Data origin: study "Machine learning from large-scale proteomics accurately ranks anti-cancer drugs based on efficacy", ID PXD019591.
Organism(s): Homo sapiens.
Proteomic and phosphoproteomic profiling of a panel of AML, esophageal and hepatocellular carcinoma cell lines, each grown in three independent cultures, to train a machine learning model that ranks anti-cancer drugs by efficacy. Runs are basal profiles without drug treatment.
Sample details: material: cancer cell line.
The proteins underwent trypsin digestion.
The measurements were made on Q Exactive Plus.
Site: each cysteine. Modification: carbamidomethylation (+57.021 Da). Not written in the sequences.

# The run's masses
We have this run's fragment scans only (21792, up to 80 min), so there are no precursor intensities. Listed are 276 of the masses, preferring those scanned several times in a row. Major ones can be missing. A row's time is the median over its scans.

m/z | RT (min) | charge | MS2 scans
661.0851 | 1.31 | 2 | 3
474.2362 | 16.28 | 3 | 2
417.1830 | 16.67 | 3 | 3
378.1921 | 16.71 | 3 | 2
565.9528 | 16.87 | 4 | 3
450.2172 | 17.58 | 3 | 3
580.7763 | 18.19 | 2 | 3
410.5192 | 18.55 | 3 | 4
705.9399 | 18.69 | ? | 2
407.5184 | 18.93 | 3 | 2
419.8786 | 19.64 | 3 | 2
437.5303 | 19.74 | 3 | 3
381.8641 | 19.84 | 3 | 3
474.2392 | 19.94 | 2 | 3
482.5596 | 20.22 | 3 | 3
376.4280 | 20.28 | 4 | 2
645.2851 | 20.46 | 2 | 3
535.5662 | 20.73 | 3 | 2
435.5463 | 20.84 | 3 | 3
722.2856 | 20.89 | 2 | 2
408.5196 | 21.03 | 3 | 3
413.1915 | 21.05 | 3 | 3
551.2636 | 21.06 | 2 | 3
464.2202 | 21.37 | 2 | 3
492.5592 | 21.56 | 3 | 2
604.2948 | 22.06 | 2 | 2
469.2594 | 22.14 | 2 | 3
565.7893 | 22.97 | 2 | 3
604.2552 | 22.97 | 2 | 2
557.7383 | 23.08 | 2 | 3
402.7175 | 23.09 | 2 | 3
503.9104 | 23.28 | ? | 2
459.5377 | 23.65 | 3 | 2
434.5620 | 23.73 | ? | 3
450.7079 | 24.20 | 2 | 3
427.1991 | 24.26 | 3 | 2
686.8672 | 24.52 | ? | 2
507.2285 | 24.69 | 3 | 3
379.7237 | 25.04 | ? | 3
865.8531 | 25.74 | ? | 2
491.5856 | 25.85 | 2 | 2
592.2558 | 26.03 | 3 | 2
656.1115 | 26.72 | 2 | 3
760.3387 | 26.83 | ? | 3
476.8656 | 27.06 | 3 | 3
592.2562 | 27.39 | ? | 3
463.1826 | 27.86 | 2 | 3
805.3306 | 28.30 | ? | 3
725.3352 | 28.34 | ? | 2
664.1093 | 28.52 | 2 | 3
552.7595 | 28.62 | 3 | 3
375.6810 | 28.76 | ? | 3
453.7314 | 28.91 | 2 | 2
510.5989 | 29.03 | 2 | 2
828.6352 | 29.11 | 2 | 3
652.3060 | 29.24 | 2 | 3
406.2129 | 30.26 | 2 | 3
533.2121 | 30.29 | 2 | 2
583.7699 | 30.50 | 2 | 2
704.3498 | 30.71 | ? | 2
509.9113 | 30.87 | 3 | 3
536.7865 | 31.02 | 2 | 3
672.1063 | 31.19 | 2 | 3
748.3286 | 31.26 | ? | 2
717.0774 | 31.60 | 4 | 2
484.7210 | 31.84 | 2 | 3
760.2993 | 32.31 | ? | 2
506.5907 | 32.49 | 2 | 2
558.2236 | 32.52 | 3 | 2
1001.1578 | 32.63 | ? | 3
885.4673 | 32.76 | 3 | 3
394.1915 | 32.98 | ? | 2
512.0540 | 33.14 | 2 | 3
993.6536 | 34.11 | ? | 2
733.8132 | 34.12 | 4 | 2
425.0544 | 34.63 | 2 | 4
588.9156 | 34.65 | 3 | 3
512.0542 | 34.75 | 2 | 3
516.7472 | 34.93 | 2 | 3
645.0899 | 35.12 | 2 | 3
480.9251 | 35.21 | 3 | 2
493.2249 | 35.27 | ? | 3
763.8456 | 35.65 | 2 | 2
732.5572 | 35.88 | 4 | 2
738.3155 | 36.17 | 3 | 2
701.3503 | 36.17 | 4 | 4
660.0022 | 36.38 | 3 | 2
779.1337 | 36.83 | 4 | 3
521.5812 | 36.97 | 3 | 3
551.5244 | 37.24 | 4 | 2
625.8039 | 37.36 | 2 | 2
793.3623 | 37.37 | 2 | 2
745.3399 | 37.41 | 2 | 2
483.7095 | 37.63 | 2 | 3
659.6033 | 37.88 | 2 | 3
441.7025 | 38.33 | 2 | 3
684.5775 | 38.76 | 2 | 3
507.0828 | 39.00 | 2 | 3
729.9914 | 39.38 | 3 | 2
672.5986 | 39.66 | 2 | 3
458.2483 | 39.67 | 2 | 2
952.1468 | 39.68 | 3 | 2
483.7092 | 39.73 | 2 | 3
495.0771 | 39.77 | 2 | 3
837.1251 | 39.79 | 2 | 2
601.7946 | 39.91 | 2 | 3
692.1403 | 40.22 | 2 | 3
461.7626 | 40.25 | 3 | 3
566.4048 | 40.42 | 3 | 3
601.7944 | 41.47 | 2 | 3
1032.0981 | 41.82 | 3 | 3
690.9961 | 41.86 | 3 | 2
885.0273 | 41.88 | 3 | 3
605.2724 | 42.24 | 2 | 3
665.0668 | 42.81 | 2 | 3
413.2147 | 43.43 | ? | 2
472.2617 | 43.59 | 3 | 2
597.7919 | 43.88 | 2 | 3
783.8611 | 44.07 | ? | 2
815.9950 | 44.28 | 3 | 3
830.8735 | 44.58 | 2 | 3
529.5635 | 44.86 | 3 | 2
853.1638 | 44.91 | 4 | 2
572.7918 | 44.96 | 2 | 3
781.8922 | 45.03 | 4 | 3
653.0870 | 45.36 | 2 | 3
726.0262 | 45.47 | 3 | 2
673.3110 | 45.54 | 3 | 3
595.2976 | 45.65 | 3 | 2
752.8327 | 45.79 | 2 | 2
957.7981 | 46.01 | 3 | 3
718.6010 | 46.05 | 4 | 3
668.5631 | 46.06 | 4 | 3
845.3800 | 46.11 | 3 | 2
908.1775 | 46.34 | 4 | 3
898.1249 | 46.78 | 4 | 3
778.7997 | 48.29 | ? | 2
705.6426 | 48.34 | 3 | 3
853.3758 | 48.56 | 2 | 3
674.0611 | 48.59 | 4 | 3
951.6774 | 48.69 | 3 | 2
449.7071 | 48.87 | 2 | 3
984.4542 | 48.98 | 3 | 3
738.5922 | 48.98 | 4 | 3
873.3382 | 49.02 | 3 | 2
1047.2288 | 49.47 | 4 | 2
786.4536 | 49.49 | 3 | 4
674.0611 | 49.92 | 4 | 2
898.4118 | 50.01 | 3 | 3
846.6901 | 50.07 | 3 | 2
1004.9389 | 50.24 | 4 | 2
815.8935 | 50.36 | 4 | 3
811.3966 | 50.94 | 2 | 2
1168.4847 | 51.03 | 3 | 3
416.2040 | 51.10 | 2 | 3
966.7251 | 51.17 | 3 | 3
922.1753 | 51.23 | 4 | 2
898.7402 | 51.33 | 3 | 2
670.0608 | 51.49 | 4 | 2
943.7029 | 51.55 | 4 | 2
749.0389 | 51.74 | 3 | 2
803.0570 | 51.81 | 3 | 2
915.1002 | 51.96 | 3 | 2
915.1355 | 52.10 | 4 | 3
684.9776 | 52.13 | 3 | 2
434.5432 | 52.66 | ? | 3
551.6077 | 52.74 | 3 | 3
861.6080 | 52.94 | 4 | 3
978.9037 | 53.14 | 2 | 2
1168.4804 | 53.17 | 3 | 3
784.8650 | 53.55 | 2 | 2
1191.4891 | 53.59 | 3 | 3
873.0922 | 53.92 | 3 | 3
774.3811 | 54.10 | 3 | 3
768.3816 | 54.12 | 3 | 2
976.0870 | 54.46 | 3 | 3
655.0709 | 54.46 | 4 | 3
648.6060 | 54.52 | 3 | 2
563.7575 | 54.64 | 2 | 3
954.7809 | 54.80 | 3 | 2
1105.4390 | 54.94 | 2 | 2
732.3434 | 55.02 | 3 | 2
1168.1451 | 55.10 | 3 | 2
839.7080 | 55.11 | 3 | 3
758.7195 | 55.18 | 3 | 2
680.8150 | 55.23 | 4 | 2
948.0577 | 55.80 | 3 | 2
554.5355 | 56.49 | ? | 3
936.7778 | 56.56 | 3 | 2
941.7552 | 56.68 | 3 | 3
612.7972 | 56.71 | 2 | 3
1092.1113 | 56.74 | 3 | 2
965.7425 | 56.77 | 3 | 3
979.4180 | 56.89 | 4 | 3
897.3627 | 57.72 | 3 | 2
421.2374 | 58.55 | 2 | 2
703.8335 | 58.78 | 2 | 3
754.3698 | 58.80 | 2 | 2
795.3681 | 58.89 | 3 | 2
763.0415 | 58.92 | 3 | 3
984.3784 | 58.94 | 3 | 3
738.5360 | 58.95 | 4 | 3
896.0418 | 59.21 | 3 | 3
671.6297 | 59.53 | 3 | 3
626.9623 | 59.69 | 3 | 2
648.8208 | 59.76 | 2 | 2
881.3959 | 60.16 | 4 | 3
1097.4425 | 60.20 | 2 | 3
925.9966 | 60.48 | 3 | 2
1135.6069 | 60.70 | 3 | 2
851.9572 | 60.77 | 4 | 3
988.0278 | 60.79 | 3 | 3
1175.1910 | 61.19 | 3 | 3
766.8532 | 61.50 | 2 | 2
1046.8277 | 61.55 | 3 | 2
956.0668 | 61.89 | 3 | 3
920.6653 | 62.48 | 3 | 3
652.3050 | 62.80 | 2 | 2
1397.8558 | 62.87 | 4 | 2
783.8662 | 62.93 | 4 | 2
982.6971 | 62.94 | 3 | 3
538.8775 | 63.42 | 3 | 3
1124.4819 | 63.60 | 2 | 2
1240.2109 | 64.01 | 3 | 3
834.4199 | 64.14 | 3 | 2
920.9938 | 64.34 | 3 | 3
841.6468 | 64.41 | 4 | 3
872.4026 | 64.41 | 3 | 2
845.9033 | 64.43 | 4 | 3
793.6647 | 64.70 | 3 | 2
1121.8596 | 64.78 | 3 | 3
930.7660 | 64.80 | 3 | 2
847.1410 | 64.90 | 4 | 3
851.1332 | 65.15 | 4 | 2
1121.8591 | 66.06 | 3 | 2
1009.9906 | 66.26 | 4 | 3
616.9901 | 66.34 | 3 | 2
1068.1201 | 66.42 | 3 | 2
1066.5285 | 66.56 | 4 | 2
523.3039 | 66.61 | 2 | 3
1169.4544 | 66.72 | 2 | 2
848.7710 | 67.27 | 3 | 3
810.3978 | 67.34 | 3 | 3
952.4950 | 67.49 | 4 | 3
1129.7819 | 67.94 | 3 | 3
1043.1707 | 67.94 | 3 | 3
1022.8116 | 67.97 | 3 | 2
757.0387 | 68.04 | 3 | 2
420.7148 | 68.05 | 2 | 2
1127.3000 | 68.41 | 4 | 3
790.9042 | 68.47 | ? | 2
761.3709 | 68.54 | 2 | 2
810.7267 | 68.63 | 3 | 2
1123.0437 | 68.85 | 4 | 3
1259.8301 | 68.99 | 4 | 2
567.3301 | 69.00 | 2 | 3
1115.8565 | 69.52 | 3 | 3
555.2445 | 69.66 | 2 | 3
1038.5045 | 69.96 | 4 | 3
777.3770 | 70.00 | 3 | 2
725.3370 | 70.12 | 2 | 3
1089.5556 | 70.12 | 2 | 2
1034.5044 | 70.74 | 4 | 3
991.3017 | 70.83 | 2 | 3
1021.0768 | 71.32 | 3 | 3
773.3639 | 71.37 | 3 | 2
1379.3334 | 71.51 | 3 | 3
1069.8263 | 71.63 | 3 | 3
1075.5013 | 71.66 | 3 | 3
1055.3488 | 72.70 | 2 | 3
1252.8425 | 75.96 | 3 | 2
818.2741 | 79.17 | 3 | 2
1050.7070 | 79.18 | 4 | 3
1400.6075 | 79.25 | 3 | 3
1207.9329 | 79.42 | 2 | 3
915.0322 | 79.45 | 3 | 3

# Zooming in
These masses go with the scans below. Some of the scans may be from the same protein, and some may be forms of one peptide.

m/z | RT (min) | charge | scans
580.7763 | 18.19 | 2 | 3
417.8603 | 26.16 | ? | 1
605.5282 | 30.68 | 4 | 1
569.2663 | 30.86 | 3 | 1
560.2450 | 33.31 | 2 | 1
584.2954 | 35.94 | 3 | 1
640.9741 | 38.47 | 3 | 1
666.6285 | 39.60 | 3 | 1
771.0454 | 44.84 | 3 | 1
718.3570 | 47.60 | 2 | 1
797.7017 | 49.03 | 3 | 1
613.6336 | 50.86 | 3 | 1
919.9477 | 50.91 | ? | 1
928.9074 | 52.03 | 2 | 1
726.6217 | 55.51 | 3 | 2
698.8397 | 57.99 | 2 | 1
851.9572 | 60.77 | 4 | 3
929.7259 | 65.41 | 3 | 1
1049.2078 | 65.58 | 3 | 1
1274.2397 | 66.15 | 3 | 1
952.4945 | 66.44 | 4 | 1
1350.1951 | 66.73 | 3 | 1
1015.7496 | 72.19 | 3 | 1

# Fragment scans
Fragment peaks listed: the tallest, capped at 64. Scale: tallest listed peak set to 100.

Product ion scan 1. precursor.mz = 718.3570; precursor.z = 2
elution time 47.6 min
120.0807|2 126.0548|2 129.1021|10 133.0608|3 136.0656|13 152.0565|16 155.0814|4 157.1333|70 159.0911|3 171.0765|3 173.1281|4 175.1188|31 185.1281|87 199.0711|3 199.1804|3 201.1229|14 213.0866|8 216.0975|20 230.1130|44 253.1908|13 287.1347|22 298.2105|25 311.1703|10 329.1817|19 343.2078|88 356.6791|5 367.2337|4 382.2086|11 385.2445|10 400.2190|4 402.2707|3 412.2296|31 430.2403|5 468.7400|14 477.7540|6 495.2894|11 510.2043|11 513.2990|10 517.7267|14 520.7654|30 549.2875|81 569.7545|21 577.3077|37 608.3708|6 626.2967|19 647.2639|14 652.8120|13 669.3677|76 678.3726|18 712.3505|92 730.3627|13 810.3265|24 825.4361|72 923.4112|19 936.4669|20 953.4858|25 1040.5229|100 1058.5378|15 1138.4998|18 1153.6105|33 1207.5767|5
Peak assignments: 175.1188 y1 +R; 343.2078 y3 +PA; 510.2043 y4 +S[Phospho]; 647.2639 y5 +H; 810.3265 y6 +Y; 923.4112 y7 +L; 1138.4998 y9 +SQ; 569.7545 y9²⁺; 626.2967 y10²⁺ +L; 185.1281 b2 +AL; 298.2105 b3 +L; 385.2445 b4 +S; 513.2990 b5 +Q; 412.2296 y4-H3PO4; 549.2875 y5-H3PO4; 712.3505 y6-H3PO4; 356.6791 y6-H3PO4²⁺; 825.4361 y7-H3PO4; 953.4858 y8-H3PO4; 517.7267 y8-NH3²⁺; 1040.5229 y9-H3PO4; 520.7654 y9-H3PO4²⁺; 1153.6105 y10-H3PO4; 577.3077 y10-H3PO4²⁺; 367.2337 b4-H2O; 495.2894 b5-H2O; 608.3708 b6-H2O; 157.1333 a2; 669.3677 parent-H3PO4²⁺; 173.1281 int. LS-CO; 201.1229 int. LS; 216.0975 int. SQ; 311.1703 int. LSQ-H2O; 329.1817 int. LSQ
Top hit: ALLSQLYHS[Phospho]PAR
Certainty: 99%
From: ELAV-like protein 1 (ELAVL1, Q15717)

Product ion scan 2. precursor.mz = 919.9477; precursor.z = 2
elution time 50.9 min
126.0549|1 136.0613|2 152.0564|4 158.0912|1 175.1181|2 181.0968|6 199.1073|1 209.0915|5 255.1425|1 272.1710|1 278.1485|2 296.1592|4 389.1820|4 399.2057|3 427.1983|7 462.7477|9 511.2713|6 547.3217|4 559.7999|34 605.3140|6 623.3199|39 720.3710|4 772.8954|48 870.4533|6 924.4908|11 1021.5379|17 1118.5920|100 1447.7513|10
Peak assignments: 175.1181 y1 +R; 272.1710 y2 +P; 924.4908 y9; 462.7477 y9²⁺; 1021.5379 y10 +P; 511.2713 y10²⁺; 1118.5920 y11 +P; 559.7999 y11²⁺; 772.8954 y15²⁺; 158.0912 y1-NH3; 255.1425 y2-NH3; 623.3199 b6-H3PO4; 720.3710 b7-H3PO4; 181.0968 int. PT-H2O; 199.1073 int. PT; 278.1485 int. PPT-H2O; 296.1592 int. PPT; 427.1983 int. PPTM
Top hit: LT[Phospho]PPTMPPPPTTQGAPR
Certainty: 90%
From: Protein CBFA2T1 (RUNX1T1, Q06455)

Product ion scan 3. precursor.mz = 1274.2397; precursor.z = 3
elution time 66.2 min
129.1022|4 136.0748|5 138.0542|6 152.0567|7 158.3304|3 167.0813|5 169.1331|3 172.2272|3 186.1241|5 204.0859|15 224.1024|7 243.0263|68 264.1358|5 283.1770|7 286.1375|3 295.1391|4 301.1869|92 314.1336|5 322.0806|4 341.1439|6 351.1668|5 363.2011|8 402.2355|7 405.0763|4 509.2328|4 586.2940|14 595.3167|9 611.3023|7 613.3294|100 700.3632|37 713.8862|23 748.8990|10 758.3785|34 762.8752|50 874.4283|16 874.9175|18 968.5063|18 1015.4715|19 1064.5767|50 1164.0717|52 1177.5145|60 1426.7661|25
Peak assignments: 301.1869 y3 +PGK; 402.2355 y4 +T; 613.3294 y7 +PGG; 700.3632 y8 +S; 1064.5767 y12; 762.8752 y16²⁺; 129.1022 y1-H2O; 186.1241 y2-H2O; 283.1770 y3-H2O; 595.3167 y7-H2O; 1426.7661 y16-H3PO4; 713.8862 y16-H3PO4²⁺; 874.4283 y19-H2O²⁺; 874.9175 y19-NH3²⁺; 286.1375 int. VAD; 314.1336 int. PES; 322.0806 int. S[Phospho]PG; 611.3023 int. PESPVT; 136.0748 imm(Y)
Top hit: AMVADNS[Phospho]LYDPESPVTPSTPGSPPVS[Phospho]PGPLSPGGTPGK
Certainty: 20%
Other possibilities: AMVADNSLYDPES[Phospho]PVTPSTPGSPPVS[Phospho]PGPLSPGGTPGK (confidence 15%); AMVADNSLYDPESPVT[Phospho]PSTPGSPPVS[Phospho]PGPLSPGGTPGK (confidence 5%); AMVADNSLYDPESPVTPSTPGS[Phospho]PPVS[Phospho]PGPLSPGGTPGK (confidence 5%)
From: RELT-like protein 1 (RELL1, Q8IUW5), if the peptide is right

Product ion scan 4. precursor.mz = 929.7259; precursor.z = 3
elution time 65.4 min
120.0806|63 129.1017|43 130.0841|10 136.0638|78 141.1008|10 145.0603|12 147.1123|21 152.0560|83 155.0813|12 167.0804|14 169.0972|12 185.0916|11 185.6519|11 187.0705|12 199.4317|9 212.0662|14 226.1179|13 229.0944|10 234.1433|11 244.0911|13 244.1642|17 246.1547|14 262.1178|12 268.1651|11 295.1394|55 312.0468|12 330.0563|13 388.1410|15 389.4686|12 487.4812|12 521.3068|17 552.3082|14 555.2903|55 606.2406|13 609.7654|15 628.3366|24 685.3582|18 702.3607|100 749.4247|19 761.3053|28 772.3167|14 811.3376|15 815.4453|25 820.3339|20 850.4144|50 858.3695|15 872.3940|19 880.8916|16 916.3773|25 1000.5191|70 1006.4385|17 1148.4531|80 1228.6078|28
Peak assignments: 147.1123 y1 +K; 555.2903 y4 +NFF; 702.3607 y5 +F; 815.4453 y6 +I; 1000.5191 y8 +AN; 1228.6078 y10 +NN; 145.0603 b2 +SG; 388.1410 b5 +GGE; 916.3773 b9; 129.1017 y1-H2O; 130.0841 y1-NH3; 1148.4531 b11-H3PO4; 244.0911 int. GGE; 120.0806 imm(F)
Top hit: SGGGENEERYS[Phospho]PTDNNANIFNFFK
Certainty: 85%
From: Serine/threonine-protein kinase PLK4 (PLK4, O00444)

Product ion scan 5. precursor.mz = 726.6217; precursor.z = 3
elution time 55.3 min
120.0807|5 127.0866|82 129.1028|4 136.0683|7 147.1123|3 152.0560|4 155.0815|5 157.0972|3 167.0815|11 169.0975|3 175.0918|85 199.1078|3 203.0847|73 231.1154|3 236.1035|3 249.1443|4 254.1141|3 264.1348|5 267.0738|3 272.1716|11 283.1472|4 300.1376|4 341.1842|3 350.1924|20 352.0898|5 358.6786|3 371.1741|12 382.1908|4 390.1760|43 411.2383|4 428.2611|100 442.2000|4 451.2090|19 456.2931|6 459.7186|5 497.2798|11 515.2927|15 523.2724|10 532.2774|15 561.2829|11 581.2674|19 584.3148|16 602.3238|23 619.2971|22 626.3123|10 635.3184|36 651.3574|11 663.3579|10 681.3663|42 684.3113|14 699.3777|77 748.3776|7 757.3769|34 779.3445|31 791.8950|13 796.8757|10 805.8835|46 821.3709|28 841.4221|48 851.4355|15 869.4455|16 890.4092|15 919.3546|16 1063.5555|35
Peak assignments: 428.2611 y4; 515.2927 y5 +S; 602.3238 y6 +S; 699.3777 y7 +P; 350.1924 y7²⁺; 581.2674 y11²⁺; 203.0847 b2 +AM; 411.2383 y4-NH3; 497.2798 y5-H2O; 249.1443 y5-H2O²⁺; 584.3148 y6-H2O; 681.3663 y7-H2O; 341.1842 y7-H2O²⁺; 869.4455 y9-H3PO4; 1063.5555 y11-H3PO4; 532.2774 y11-H3PO4²⁺; 684.3113 y13-H3PO4²⁺; 371.1741 b4-H3PO4; 919.3546 b8-H3PO4; 175.0918 a2; 127.0866 int. PG-CO; 129.1028 int. GV-CO; 155.0815 int. PG; 157.0972 int. GV; 231.1154 int. MV; 267.0738 int. VS[Phospho]; 120.0807 imm(F)
Top hit: AMVS[Phospho]PFHS[Phospho]PPST[Phospho]PSSPGVR
Certainty: 35%
Other possibilities: AMVS[Phospho]PFHS[Phospho]PPSTPSS[Phospho]PGVR (confidence 30%); AMVS[Phospho]PFHS[Phospho]PPS[Phospho]TPSSPGVR (confidence 20%); AMVS[Phospho]PFHS[Phospho]PPSTPS[Phospho]SPGVR (confidence 15%)
From: CapZ-interacting protein (RCSD1, Q6JBY9)

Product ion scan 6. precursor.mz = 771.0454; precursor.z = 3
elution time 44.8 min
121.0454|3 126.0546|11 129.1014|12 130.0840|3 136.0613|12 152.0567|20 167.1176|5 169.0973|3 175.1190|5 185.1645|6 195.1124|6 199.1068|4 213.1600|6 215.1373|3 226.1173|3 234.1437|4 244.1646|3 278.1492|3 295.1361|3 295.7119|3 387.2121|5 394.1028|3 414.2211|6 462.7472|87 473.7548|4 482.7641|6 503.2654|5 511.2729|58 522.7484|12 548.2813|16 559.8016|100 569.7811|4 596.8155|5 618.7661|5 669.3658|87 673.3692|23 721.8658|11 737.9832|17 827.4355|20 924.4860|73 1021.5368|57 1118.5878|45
Peak assignments: 175.1190 y1 +R; 827.4355 y8; 414.2211 y8²⁺; 924.4860 y9 +P; 462.7472 y9²⁺; 1021.5368 y10 +P; 511.2729 y10²⁺; 1118.5878 y11 +P; 559.8016 y11²⁺; 669.3658 b6-H3PO4; 482.7641 b9-H3PO4²⁺; 522.7484 b9-H2O²⁺; 548.2813 b10-H3PO4²⁺; 167.1176 int. PP-CO; 169.0973 int. AP; 195.1124 int. PP; 199.1068 int. PT; 226.1173 int. GAP
Top hit: TQSRLT[Phospho]PPTMPPPPTTQGAPR
Certainty: 50%
Other possibilities: T[Phospho]QSRLTPPTMPPPPTTQGAPR (confidence 30%); TQS[Phospho]RLTPPTMPPPPTTQGAPR (confidence 5%)
From: Protein CBFA2T1 (RUNX1T1, Q06455)

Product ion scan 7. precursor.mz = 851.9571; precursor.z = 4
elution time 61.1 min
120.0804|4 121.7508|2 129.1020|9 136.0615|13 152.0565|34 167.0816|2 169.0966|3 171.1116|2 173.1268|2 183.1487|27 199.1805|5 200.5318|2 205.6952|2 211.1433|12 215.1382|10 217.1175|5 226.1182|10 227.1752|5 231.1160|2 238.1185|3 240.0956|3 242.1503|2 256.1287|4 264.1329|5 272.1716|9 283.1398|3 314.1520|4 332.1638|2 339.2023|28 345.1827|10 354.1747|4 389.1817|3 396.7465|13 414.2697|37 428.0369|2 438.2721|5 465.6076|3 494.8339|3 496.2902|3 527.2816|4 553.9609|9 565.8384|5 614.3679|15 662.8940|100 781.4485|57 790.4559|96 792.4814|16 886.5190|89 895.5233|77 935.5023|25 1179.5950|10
Peak assignments: 272.1716 y2 +PR; 792.4814 y7; 396.7465 y7²⁺; 565.8384 y10²⁺ +PQI; 614.3679 y11²⁺ +P; 662.8940 y12²⁺ +P; 553.9609 y15³⁺ +PAS[Phospho]; 935.5023 y17²⁺ +PI; 227.1752 b2 +IL; 781.4485 y15-H3PO4²⁺; 886.5190 y17-H3PO4²⁺; 1179.5950 b12-H2O; 199.1805 a2; 169.0966 int. PA; 171.1116 int. GL; 183.1487 int. PL-CO; 211.1433 int. PL; 226.1182 int. PQ; 242.1503 int. LQ; 283.1398 int. GPQ; 339.2023 int. PLQ; 354.1747 int. PQQ
Top hit: ILEGPQQSLSGSPLQPIPAS[Phospho]PPPQIPPGLRPR
Certainty: 60%
Other possibilities: ILEGPQQSLSGS[Phospho]PLQPIPASPPPQIPPGLRPR (confidence 20%)
From: DNA-directed RNA polymerase I subunit RPA34 (POLR1G, O15446), if the peptide is right

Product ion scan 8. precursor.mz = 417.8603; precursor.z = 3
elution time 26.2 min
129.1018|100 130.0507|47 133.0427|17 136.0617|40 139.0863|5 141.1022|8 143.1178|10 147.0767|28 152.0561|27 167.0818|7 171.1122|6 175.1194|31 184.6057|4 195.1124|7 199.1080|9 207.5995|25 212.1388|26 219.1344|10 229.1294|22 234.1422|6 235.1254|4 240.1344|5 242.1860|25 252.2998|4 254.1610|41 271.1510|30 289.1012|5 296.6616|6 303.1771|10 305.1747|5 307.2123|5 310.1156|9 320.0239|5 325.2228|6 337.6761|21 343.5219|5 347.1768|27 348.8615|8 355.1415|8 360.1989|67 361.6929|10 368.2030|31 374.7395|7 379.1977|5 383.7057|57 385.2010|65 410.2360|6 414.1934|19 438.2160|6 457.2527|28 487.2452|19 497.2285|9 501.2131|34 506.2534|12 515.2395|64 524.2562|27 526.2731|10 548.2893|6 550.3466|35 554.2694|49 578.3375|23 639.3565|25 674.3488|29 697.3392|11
Peak assignments: 175.1194 y1 +R; 303.1771 y2 +Q; 360.1989 y3 +G; 457.2527 y4 +P; 229.1294 y4²⁺; 254.1610 b2 +RP; 414.1934 b3 +C; 207.5995 b3²⁺; 515.2395 b4 +T; 526.2731 y5-H3PO4; 639.3565 y6-H3PO4; 497.2285 b4-H2O; 697.3392 b6-H3PO4; 487.2452 a4; 385.2010 parent-H3PO4³⁺; 133.0427 imm(C(cam))
Top hit: RPCTIS[Phospho]PGQR
Certainty: 99%
From: Protein CBFA2T1 (RUNX1T1, Q06455)

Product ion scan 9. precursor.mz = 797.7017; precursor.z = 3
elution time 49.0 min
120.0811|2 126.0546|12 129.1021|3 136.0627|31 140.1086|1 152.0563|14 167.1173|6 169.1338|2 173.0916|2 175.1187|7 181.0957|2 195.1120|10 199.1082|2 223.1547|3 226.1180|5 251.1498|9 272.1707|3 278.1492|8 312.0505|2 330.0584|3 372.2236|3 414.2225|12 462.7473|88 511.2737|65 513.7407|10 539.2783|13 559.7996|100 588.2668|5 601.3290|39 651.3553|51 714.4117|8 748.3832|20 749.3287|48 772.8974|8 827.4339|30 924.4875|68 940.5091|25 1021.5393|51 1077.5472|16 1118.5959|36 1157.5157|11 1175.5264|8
Relative to scan 2, the neutral mass is about 552.20 Da heavier. The peaks in common include that scan's y2, y9, y9²⁺, y10, y10²⁺, y11, y11²⁺ and y15²⁺.
Peak assignments: 175.1187 y1 +R; 272.1707 y2 +P; 827.4339 y8; 414.2225 y8²⁺; 924.4875 y9 +P; 462.7473 y9²⁺; 1021.5393 y10 +P; 511.2737 y10²⁺; 1118.5959 y11 +P; 559.7996 y11²⁺; 772.8974 y15²⁺; 749.3287 b6-H3PO4; 1175.5264 b10-H3PO4; 588.2668 b10-H3PO4²⁺; 167.1173 int. PP-CO; 181.0957 int. PT-H2O; 195.1120 int. PP; 199.1082 int. PT; 226.1180 int. GAP
Top hit: T[Phospho]QSRLT[Phospho]PPTMPPPPTTQGAPR
Certainty: 55%
Other possibilities: TQS[Phospho]RLT[Phospho]PPTMPPPPTTQGAPR (confidence 20%); T[Phospho]QS[Phospho]RLTPPTMPPPPTTQGAPR (confidence 15%)
From: Protein CBFA2T1 (RUNX1T1, Q06455)

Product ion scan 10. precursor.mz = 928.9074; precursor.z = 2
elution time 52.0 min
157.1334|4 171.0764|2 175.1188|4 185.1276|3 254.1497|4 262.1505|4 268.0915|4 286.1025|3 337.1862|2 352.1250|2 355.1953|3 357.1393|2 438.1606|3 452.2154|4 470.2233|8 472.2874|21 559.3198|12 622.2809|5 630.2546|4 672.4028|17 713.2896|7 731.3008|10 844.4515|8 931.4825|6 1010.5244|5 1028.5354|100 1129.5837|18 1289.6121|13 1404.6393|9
Peak assignments: 175.1188 y1 +R; 262.1505 y2 +S; 472.2874 y4 +PL; 559.3198 y5 +S; 672.4028 y6 +L; 844.4515 y8 +GD; 931.4825 y9 +S; 1028.5354 y10 +P; 1129.5837 y11 +T; 1289.6121 y12 +C; 1404.6393 y13 +D; 185.1276 b2 +AL; 352.1250 b3 +S[Phospho]; 1010.5244 y10-H2O; 254.1497 b3-H3PO4; 355.1953 b4-H3PO4; 470.2233 b5-H3PO4; 630.2546 b6-H3PO4; 731.3008 b7-H3PO4; 157.1334 a2; 357.1393 int. PSGD
Top hit: ALS[Phospho]TDCTPSGDLSPLSR
Certainty: 98%
From: Arf-GAP with GTPase, ANK repeat and PH domain-containing protein 2 (AGAP2, Q99490)

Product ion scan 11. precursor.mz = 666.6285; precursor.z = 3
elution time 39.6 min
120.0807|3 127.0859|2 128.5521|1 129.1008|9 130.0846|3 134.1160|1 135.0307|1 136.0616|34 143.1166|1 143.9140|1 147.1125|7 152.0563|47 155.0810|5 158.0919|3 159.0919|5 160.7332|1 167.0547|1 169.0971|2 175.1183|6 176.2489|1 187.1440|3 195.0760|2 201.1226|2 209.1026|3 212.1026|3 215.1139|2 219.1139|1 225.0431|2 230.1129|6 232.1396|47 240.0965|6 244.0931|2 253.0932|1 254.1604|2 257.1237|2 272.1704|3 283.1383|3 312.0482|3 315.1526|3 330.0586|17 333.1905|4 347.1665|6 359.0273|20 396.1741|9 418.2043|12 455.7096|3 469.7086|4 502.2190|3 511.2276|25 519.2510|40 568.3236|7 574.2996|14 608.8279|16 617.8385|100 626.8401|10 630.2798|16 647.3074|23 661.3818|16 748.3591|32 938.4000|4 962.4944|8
Peak assignments: 175.1183 y1 +R; 232.1396 y2 +G; 347.1665 y3 +D; 418.2043 y4 +A; 519.2510 y5 +T; 647.3074 y6 +Q; 748.3591 y7 +T; 962.4944 y9 +TL; 158.0919 y1-NH3; 215.1139 y2-NH3; 502.2190 y5-NH3; 630.2798 y6-NH3; 315.1526 y6-H2O²⁺; 155.0810 b2-H3PO4; 283.1383 b3-H3PO4; 396.1741 b7-H3PO4²⁺; 938.4000 b8-H3PO4; 469.7086 b8-H3PO4²⁺; 244.0931 int. ADG; 120.0807 imm(F)
Top hit: AT[Phospho]QQQHDFTLTQTADGR
Certainty: 98%
From: DNA-dependent protein kinase catalytic subunit (PRKDC, P78527)

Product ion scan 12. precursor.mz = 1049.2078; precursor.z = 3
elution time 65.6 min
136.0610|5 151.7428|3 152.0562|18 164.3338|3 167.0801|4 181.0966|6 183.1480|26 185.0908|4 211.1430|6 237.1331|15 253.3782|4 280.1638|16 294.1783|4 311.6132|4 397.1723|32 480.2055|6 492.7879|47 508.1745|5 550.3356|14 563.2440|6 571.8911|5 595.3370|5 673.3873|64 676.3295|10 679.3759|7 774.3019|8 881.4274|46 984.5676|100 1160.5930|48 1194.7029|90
Peak assignments: 673.3873 y7; 984.5676 y10 +PTL; 492.7879 y10²⁺; 1194.7029 y12 +PI; 237.1331 b2 +VH; 550.3356 b5 +SII; 679.3759 b6 +E; 881.4274 b8 +SD; 1160.5930 b11-H3PO4; 167.0801 int. PS-H2O; 183.1480 int. IP-CO; 185.0908 int. PS; 211.1430 int. IP; 397.1723 int. PPSD
Top hit: VHSIIESDPVT[Phospho]PPSDPSIPIPTLPSVTAAK
Certainty: 50%
Other possibilities: VHSIIESDPVTPPS[Phospho]DPSIPIPTLPSVTAAK (confidence 20%); VHSIIESDPVTPPSDPS[Phospho]IPIPTLPSVTAAK (confidence 15%)
From: Msx2-interacting protein (SPEN, Q96T58)

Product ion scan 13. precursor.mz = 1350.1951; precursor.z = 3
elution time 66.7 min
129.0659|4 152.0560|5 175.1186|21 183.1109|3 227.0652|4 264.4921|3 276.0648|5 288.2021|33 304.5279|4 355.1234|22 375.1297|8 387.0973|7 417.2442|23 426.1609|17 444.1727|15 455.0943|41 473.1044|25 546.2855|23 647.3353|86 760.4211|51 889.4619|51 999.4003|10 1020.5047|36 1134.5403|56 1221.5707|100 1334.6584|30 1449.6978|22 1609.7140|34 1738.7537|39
Peak assignments: 175.1186 y1 +R; 288.2021 y2 +L; 417.2442 y3 +E; 546.2855 y4 +E; 647.3353 y5 +T; 760.4211 y6 +I; 889.4619 y7 +E; 1020.5047 y8 +M; 1134.5403 y9 +N; 1221.5707 y10 +S; 1334.6584 y11 +L; 1449.6978 y12 +D; 1609.7140 y13 +C; 1738.7537 y14 +E; 444.1727 b4; 227.0652 b2-H2O; 355.1234 b3-H2O; 426.1609 b4-H2O; 276.0648 int. CD; 375.1297 int. NME
Top hit: EDQALS[Phospho]KEEEMETES[Phospho]DAEVECDLSNMEITEELR
Certainty: 50%
Other possibilities: EDQALS[Phospho]KEEEMET[Phospho]ESDAEVECDLSNMEITEELR (confidence 25%); EDQALSKEEEMET[Phospho]ES[Phospho]DAEVECDLSNMEITEELR (confidence 15%)
From: Gem-associated protein 8 (GEMIN8, Q9NWZ8)

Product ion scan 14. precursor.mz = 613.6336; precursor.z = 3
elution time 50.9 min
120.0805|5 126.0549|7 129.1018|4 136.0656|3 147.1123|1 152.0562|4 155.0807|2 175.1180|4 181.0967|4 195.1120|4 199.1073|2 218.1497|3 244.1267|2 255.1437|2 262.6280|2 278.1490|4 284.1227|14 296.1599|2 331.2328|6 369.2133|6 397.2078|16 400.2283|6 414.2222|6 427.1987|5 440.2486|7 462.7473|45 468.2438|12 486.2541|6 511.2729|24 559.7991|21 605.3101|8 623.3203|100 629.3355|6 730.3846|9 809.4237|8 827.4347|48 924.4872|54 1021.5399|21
Same neutral mass as scan 2, in a different charge state and at about the same time. Shared peaks include that scan's y1, y9, y9²⁺, y10, y10²⁺ and y11²⁺.
Peak assignments: 175.1180 y1 +R; 400.2283 y4 +GAP; 629.3355 y6 +TQ; 730.3846 y7 +T; 827.4347 y8 +P; 414.2222 y8²⁺; 924.4872 y9 +P; 462.7473 y9²⁺; 1021.5399 y10 +P; 511.2729 y10²⁺; 559.7991 y11²⁺ +P; 255.1437 y2-NH3; 809.4237 y8-H2O; 623.3203 b6-H3PO4; 181.0967 int. PT-H2O; 195.1120 int. PP; 199.1073 int. PT; 278.1490 int. PPT-H2O; 296.1599 int. PPT; 397.2078 int. PPTT; 427.1987 int. PPTM
Top hit: LT[Phospho]PPTMPPPPTTQGAPR
Certainty: 65%
Other possibilities: LTPPT[Phospho]MPPPPTTQGAPR (confidence 30%)
From: Protein CBFA2T1 (RUNX1T1, Q06455)

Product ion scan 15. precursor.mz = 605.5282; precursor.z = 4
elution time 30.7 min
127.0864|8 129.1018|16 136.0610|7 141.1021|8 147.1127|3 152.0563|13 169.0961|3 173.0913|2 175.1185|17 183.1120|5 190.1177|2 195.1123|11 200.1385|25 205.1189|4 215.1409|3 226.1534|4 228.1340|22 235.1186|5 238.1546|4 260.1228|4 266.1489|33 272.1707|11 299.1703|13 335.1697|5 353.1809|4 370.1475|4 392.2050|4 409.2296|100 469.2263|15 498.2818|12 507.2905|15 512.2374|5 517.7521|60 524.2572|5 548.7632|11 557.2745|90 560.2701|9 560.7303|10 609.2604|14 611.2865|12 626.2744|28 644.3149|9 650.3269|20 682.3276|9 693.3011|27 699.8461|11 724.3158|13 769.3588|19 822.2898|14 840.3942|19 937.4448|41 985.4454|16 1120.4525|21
Peak assignments: 175.1185 y1 +R; 409.2296 y3 +PH; 205.1189 y3²⁺; 524.2572 y4 +D; 611.2865 y5 +S; 682.3276 y6 +A; 769.3588 y7 +S; 840.3942 y8 +A; 937.4448 y9 +P; 469.2263 y9²⁺; 517.7521 y10²⁺ +P; 650.3269 y13²⁺ +PPA; 228.1340 b2 +NL; 299.1703 b3 +A; 1120.4525 b10; 560.7303 b10²⁺; 609.2604 b11²⁺ +P; 693.3011 b13²⁺ +PA; 392.2050 y3-NH3; 560.2701 b11-H3PO4²⁺; 644.3149 b13-H3PO4²⁺; 200.1385 a2; 141.1021 int. AP-CO; 169.0961 int. AP; 195.1123 int. PP; 235.1186 int. PH; 266.1489 int. PPA; 353.1809 int. PPAS
Top hit: NLAPHHAS[Phospho]PDPPAPPASASDPHR
Certainty: 99%
From: Nuclear receptor corepressor 2 (NCOR2, Q9Y618)

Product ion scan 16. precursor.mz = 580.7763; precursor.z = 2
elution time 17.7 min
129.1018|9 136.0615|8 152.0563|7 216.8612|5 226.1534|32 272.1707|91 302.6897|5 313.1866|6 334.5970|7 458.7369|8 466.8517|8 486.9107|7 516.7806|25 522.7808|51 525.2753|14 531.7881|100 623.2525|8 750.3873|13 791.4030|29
Peak assignments: 272.1707 y2 +PR; 623.2525 y5 +PSS[Phospho]; 226.1534 b2 +KP; 313.1866 b3 +S; 525.2753 y5-H3PO4; 750.3873 y7-H3PO4; 791.4030 b8-H3PO4; 531.7881 parent-H3PO4²⁺
Top hit: KPSPQPSS[Phospho]PR
Certainty: 90%
From: Cyclin-K (CCNK, O75909)

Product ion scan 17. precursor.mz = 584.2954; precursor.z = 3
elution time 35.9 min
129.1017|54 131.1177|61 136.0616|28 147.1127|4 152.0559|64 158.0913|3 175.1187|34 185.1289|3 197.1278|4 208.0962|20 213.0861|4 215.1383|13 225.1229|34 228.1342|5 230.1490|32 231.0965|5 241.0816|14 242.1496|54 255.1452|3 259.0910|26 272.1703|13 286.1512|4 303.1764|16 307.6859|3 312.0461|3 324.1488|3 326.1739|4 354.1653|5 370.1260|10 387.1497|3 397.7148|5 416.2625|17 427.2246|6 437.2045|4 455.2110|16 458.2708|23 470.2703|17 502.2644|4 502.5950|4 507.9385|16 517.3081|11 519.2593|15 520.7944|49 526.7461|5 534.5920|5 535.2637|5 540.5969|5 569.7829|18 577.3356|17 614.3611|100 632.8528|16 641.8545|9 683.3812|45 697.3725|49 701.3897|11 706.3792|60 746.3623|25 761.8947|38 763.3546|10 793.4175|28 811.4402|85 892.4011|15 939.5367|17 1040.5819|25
Peak assignments: 175.1187 y1 +R; 303.1764 y2 +Q; 416.2625 y3 +L; 517.3081 y4 +T; 614.3611 y5 +P; 307.6859 y5²⁺; 455.2110 y7²⁺ +QS[Phospho]; 519.2593 y8²⁺ +K; 569.7829 y9²⁺ +T; 242.1496 b2 +LQ; 158.0913 y1-NH3; 286.1512 y2-NH3; 683.3812 y6-H3PO4; 763.3546 y6-H2O; 811.4402 y7-H3PO4; 939.5367 y8-H3PO4; 470.2703 y8-H3PO4²⁺; 1040.5819 y9-H3PO4; 520.7944 y9-H3PO4²⁺; 577.3356 y10-H3PO4²⁺; 641.8545 y11-H3PO4²⁺; 706.3792 y12-H3PO4²⁺; 746.3623 y12-H2O²⁺; 225.1229 b2-NH3; 354.1653 b3-NH3; 197.1278 int. IT-H2O; 215.1383 int. IT; 230.1490 int. TK; 231.0965 int. EE-CO; 241.0816 int. EE-H2O; 259.0910 int. EE; 387.1497 int. QEE
Top hit: LQEEITKQS[Phospho]PTLQR
Certainty: 99%
From: Ubiquitin carboxyl-terminal hydrolase 14 (USP14, P54578)

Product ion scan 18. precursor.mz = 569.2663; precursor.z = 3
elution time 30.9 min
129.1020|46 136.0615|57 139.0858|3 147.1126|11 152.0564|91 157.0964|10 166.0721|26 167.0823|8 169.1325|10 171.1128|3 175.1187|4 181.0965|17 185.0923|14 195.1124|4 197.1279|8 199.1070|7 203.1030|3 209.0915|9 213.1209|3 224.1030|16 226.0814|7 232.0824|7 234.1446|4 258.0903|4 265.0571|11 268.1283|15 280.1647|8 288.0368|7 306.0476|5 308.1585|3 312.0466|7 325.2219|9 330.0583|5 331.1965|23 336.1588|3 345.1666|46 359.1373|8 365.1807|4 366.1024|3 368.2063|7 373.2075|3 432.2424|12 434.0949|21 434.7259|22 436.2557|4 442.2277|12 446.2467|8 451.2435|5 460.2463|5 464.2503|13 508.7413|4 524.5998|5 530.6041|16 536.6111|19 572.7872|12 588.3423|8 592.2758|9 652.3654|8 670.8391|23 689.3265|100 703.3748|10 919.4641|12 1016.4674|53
Peak assignments: 147.1126 y1 +K; 234.1446 y2 +S; 331.1965 y3 +P; 432.2424 y4 +T; 592.2758 y5 +C; 689.3265 y6 +P; 345.1666 y6²⁺; 1016.4674 y9 +PTE; 508.7413 y9²⁺; 572.7872 y10²⁺ +K; 670.8391 y12²⁺ +PV; 265.0571 b2 +S[Phospho]P; 366.1024 b3 +T; 129.1020 y1-H2O; 157.0964 y3-H2O²⁺; 336.1588 y6-H2O²⁺; 167.0823 b2-H3PO4; 268.1283 b3-H3PO4; 365.1807 b4-H3PO4; 464.2503 b5-H3PO4; 460.2463 b9-H3PO4²⁺; 536.6111 parent-H3PO4³⁺; 169.1325 int. PV-CO; 171.1128 int. PT-CO; 181.0965 int. PT-H2O; 185.0923 int. PS; 197.1279 int. PV; 199.1070 int. PT; 258.0903 int. PC; 325.2219 int. PVK; 359.1373 int. PCT; 652.3654 int. PVKPTE
Top hit: S[Phospho]PTPVKPTEPCTPSK
Certainty: 85%
Other possibilities: SPT[Phospho]PVKPTEPCTPSK (confidence 10%)
From: BCL-6 corepressor-like protein 1 (BCORL1, Q5H9F3)

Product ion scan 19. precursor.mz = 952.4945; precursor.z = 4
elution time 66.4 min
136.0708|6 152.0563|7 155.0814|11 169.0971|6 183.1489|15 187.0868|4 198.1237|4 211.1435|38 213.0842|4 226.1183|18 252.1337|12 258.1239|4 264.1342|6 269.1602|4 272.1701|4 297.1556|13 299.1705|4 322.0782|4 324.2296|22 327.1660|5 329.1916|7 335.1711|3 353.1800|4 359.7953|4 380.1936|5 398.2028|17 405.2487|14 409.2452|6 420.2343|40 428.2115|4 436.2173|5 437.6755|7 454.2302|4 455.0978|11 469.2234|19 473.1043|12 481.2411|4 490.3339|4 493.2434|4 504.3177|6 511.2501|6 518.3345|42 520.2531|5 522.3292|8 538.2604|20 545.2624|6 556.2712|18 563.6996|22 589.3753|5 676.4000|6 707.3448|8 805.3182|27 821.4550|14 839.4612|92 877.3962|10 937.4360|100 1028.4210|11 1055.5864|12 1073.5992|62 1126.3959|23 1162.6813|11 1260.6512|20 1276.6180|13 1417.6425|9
Peak assignments: 937.4360 y9; 469.2234 y9²⁺; 1260.6512 y12 +PLL; 327.1660 b4; 428.2115 b5 +T; 556.2712 b6 +Q; 1073.5992 b11; 839.4612 y9-H3PO4; 420.2343 y9-H3PO4²⁺; 1162.6813 y12-H3PO4; 538.2604 b6-H2O; 1055.5864 b11-H2O; 299.1705 a4; 155.0814 int. GP; 169.0971 int. PA; 183.1489 int. PL-CO; 198.1237 int. QP-CO; 211.1435 int. PL; 213.0842 int. PD; 226.1183 int. QP; 324.2296 int. PLL; 353.1800 int. PPSA; 398.2028 int. PATQ; 405.2487 int. PPPL; 409.2452 int. PTPL; 454.2302 int. PPSAT; 511.2501 int. PPSATG; 518.3345 int. PPPLL; 522.3292 int. PTPLL
Top hit: ASPATQPPPLLPPSATGPDATVGGPAPTPLLPPSATAS[Phospho]VK
Certainty: 40%
Other possibilities: ASPATQPPPLLPPSATGPDATVGGPAPTPLLPPSAT[Phospho]ASVK (confidence 10%); ASPATQPPPLLPPSATGPDATVGGPAPTPLLPPS[Phospho]ATASVK (confidence 10%)
From: KH domain-containing, RNA-binding, signal transduction-associated protein 1 (KHDRBS1, Q07666), if the peptide is right

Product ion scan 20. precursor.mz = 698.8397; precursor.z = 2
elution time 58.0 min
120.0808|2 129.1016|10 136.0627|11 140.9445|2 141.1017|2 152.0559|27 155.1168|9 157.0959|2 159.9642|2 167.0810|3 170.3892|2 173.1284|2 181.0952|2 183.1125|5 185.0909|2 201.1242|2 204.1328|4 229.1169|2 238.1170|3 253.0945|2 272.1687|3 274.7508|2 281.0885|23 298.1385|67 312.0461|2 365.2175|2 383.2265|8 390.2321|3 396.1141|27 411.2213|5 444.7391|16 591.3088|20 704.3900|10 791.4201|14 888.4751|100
Peak assignments: 204.1328 y2 +GK; 390.2321 y4 +SV; 591.3088 y7 +GGS; 704.3900 y8 +I; 791.4201 y9 +S; 888.4751 y10 +P; 444.7391 y10²⁺; 281.0885 b2 +S[Phospho]L; 396.1141 b3 +D; 129.1016 y1-H2O; 183.1125 b2-H3PO4; 298.1385 b3-H3PO4; 411.2213 b4-H3PO4; 253.0945 a2; 157.0959 int. VG; 167.0810 int. PS-H2O; 173.1284 int. SI-CO; 185.0909 int. PS; 201.1242 int. SI; 229.1169 int. LD
Top hit: S[Phospho]LDLPSIGGSSVGK
Certainty: 99%
From: Synergin gamma (SYNRG, Q9UMZ2)

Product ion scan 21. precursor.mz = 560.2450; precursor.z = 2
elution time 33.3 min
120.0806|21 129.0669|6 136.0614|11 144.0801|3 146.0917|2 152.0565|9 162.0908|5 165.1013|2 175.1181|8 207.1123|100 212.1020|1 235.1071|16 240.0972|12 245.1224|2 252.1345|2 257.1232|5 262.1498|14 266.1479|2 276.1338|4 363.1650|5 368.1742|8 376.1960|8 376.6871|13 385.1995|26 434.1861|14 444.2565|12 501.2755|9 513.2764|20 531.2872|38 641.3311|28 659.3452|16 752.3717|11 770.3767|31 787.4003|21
Peak assignments: 175.1181 y1 +R; 262.1498 y2 +S; 235.1071 b2 +SF; 363.1650 b3 +Q; 245.1224 y2-NH3; 444.2565 y4-H3PO4; 531.2872 y5-H3PO4; 266.1479 y5-H3PO4²⁺; 659.3452 y6-H3PO4; 787.4003 y7-H3PO4; 434.1861 y7-H2O²⁺; 207.1123 a2; 257.1232 int. QQ; 276.1338 int. FQ; 120.0806 imm(F)
Top hit: SFQQSS[Phospho]LSR
Certainty: 90%
Other possibilities: SFQQS[Phospho]SLSR (confidence 10%)
From: Matrin-3 (MATR3, P43243)

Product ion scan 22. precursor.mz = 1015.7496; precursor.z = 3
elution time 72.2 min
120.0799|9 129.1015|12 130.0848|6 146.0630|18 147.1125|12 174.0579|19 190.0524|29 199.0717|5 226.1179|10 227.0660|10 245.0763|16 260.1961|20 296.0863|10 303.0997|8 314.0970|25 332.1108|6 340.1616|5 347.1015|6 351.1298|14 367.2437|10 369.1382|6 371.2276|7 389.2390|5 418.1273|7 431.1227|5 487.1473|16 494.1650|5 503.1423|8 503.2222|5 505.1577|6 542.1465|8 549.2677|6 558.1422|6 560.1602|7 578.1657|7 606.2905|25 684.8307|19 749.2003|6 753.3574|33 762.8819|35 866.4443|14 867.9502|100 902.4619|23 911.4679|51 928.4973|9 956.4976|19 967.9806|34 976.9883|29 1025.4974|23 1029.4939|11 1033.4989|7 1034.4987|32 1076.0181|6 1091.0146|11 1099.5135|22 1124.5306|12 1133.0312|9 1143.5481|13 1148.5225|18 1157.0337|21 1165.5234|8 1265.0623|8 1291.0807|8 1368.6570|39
Peak assignments: 147.1125 y1 +K; 260.1961 y2 +L; 389.2390 y3 +E; 549.2677 y4 +C; 606.2905 y5 +G; 753.3574 y6 +F; 866.4443 y7 +L; 1143.5481 y9 +NY; 1368.6570 y11 +PQ; 684.8307 y11²⁺; 762.8819 y12²⁺ +R; 867.9502 y14²⁺ +PL; 174.0579 b1 +[Acetyl]-M; 303.0997 b2 +E; 418.1273 b3 +D; 505.1577 b4 +S; 129.1015 y1-H2O; 130.0848 y1-NH3; 371.2276 y3-H2O; 902.4619 y15-H3PO4²⁺; 967.9806 y16-H3PO4²⁺; 1025.4974 y17-H3PO4²⁺; 487.1473 b4-H2O; 146.0630 a1; 226.1179 int. PQ; 227.0660 int. ED-H2O; 245.0763 int. ED; 340.1616 int. PQN; 347.1015 int. GCE; 367.2437 int. PLR; 494.1650 int. FGCE; 503.2222 int. PQNY; 120.0799 imm(F)
Top hit: [Acetyl]-MEDSMDM[Oxidation]DMS[Phospho]PLRPQNYLFGCELK
Certainty: 55%
Other possibilities: [Acetyl]-MEDS[Phospho]MDM[Oxidation]DMSPLRPQNYLFGCELK (confidence 25%); [Acetyl]-MEDS[Phospho]M[Oxidation]DMDMSPLRPQNYLFGCELK (confidence 15%)
From: Nucleophosmin (NPM1, P06748)

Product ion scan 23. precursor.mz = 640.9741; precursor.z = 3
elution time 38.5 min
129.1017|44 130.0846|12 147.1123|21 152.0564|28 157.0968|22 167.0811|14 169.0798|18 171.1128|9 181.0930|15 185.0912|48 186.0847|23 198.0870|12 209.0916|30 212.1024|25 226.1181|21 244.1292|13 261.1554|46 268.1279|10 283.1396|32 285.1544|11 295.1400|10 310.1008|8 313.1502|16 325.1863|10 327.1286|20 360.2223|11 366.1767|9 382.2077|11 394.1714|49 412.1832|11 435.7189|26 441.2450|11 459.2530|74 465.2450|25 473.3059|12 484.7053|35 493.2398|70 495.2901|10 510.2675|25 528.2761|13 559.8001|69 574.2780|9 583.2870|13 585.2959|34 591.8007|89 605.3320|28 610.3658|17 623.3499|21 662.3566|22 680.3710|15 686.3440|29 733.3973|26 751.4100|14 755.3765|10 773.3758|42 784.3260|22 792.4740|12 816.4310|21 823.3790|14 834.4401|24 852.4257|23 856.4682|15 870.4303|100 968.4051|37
Peak assignments: 147.1123 y1 +K; 261.1554 y2 +N; 459.2530 y4 +PT; 784.3260 y7 +TGS[Phospho]; 968.4051 y9 +PS; 484.7053 y9²⁺; 226.1181 b2 +QP; 283.1396 b3 +G; 510.2675 b5 +QV; 623.3499 b6 +I; 680.3710 b7 +G; 751.4100 b8 +A; 129.1017 y1-H2O; 130.0846 y1-NH3; 244.1292 y2-NH3; 441.2450 y4-H2O; 528.2761 y5-H3PO4; 585.2959 y6-H3PO4; 686.3440 y7-H3PO4; 773.3758 y8-H3PO4; 870.4303 y9-H3PO4; 435.7189 y9-H3PO4²⁺; 209.0916 b2-NH3; 394.1714 b4-NH3; 493.2398 b5-NH3; 662.3566 b7-H2O; 733.3973 b8-H2O; 834.4401 b9-H2O; 157.0968 int. PS-CO; 167.0811 int. PS-H2O; 171.1128 int. IG; 185.0912 int. PS; 285.1544 int. GQV; 295.1400 int. PTN-H2O; 313.1502 int. PTN; 382.2077 int. PGQV; 495.2901 int. PGQVI
Top hit: QPGQVIGATTPSTGS[Phospho]PTNK
Certainty: 98%
From: YEATS domain-containing protein 2 (YEATS2, Q9ULM3)

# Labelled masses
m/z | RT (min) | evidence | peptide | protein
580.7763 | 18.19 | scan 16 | KPSPQPSS[Phospho]PR | CCNK
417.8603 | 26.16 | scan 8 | RPCTIS[Phospho]PGQR | RUNX1T1
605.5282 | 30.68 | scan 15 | NLAPHHAS[Phospho]PDPPAPPASASDPHR | NCOR2
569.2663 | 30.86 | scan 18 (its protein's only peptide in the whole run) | S[Phospho]PTPVKPTEPCTPSK (site uncertain) | BCORL1 (rests on one peptide)
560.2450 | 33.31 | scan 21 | SFQQSS[Phospho]LSR (site uncertain) | MATR3
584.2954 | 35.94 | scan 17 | LQEEITKQS[Phospho]PTLQR | USP14
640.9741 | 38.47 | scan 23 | QPGQVIGATTPSTGS[Phospho]PTNK | YEATS2
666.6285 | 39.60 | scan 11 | AT[Phospho]QQQHDFTLTQTADGR | PRKDC
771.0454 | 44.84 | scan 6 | TQSRLT[Phospho]PPTMPPPPTTQGAPR (site uncertain) | RUNX1T1
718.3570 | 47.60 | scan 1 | ALLSQLYHS[Phospho]PAR | ELAVL1
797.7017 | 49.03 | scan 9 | T[Phospho]QSRLT[Phospho]PPTMPPPPTTQGAPR (site uncertain) | RUNX1T1
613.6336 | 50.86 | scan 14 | LT[Phospho]PPTMPPPPTTQGAPR (site uncertain) | RUNX1T1
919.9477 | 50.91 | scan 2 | LT[Phospho]PPTMPPPPTTQGAPR | RUNX1T1
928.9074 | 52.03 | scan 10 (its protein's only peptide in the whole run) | ALS[Phospho]TDCTPSGDLSPLSR | AGAP2 (rests on one peptide)
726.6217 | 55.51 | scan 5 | AMVS[Phospho]PFHS[Phospho]PPST[Phospho]PSSPGVR (site uncertain) | RCSD1
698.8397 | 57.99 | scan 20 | S[Phospho]LDLPSIGGSSVGK | SYNRG
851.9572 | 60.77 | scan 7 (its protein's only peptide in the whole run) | ILEGPQQSLSGSPLQPIPAS[Phospho]PPPQIPPGLRPR (uncertain) | POLR1G, if the peptide is right (rests on one peptide)
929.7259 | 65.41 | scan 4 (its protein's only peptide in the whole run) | SGGGENEERYS[Phospho]PTDNNANIFNFFK | PLK4 (rests on one peptide)
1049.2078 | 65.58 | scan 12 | VHSIIESDPVT[Phospho]PPSDPSIPIPTLPSVTAAK (site uncertain) | SPEN
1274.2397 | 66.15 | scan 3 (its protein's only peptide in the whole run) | AMVADNS[Phospho]LYDPESPVTPSTPGSPPVS[Phospho]PGPLSPGGTPGK (only a guess) | RELL1, if the peptide is right (rests on one peptide)
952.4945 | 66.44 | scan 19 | ASPATQPPPLLPPSATGPDATVGGPAPTPLLPPSATAS[Phospho]VK (only a guess) | KHDRBS1, if the peptide is right
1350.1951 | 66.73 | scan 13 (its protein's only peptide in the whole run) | EDQALS[Phospho]KEEEMETES[Phospho]DAEVECDLSNMEITEELR (site uncertain) | GEMIN8 (rests on one peptide)
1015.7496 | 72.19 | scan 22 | [Acetyl]-MEDSMDM[Oxidation]DMS[Phospho]PLRPQNYLFGCELK (site uncertain) | NPM1

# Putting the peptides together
- Scans 2, 6, 8, 9 and 14: 3 peptides of Protein CBFA2T1 (RUNX1T1, Q06455). These scans cover residues 47-67 and 266-275 of its 604 residues.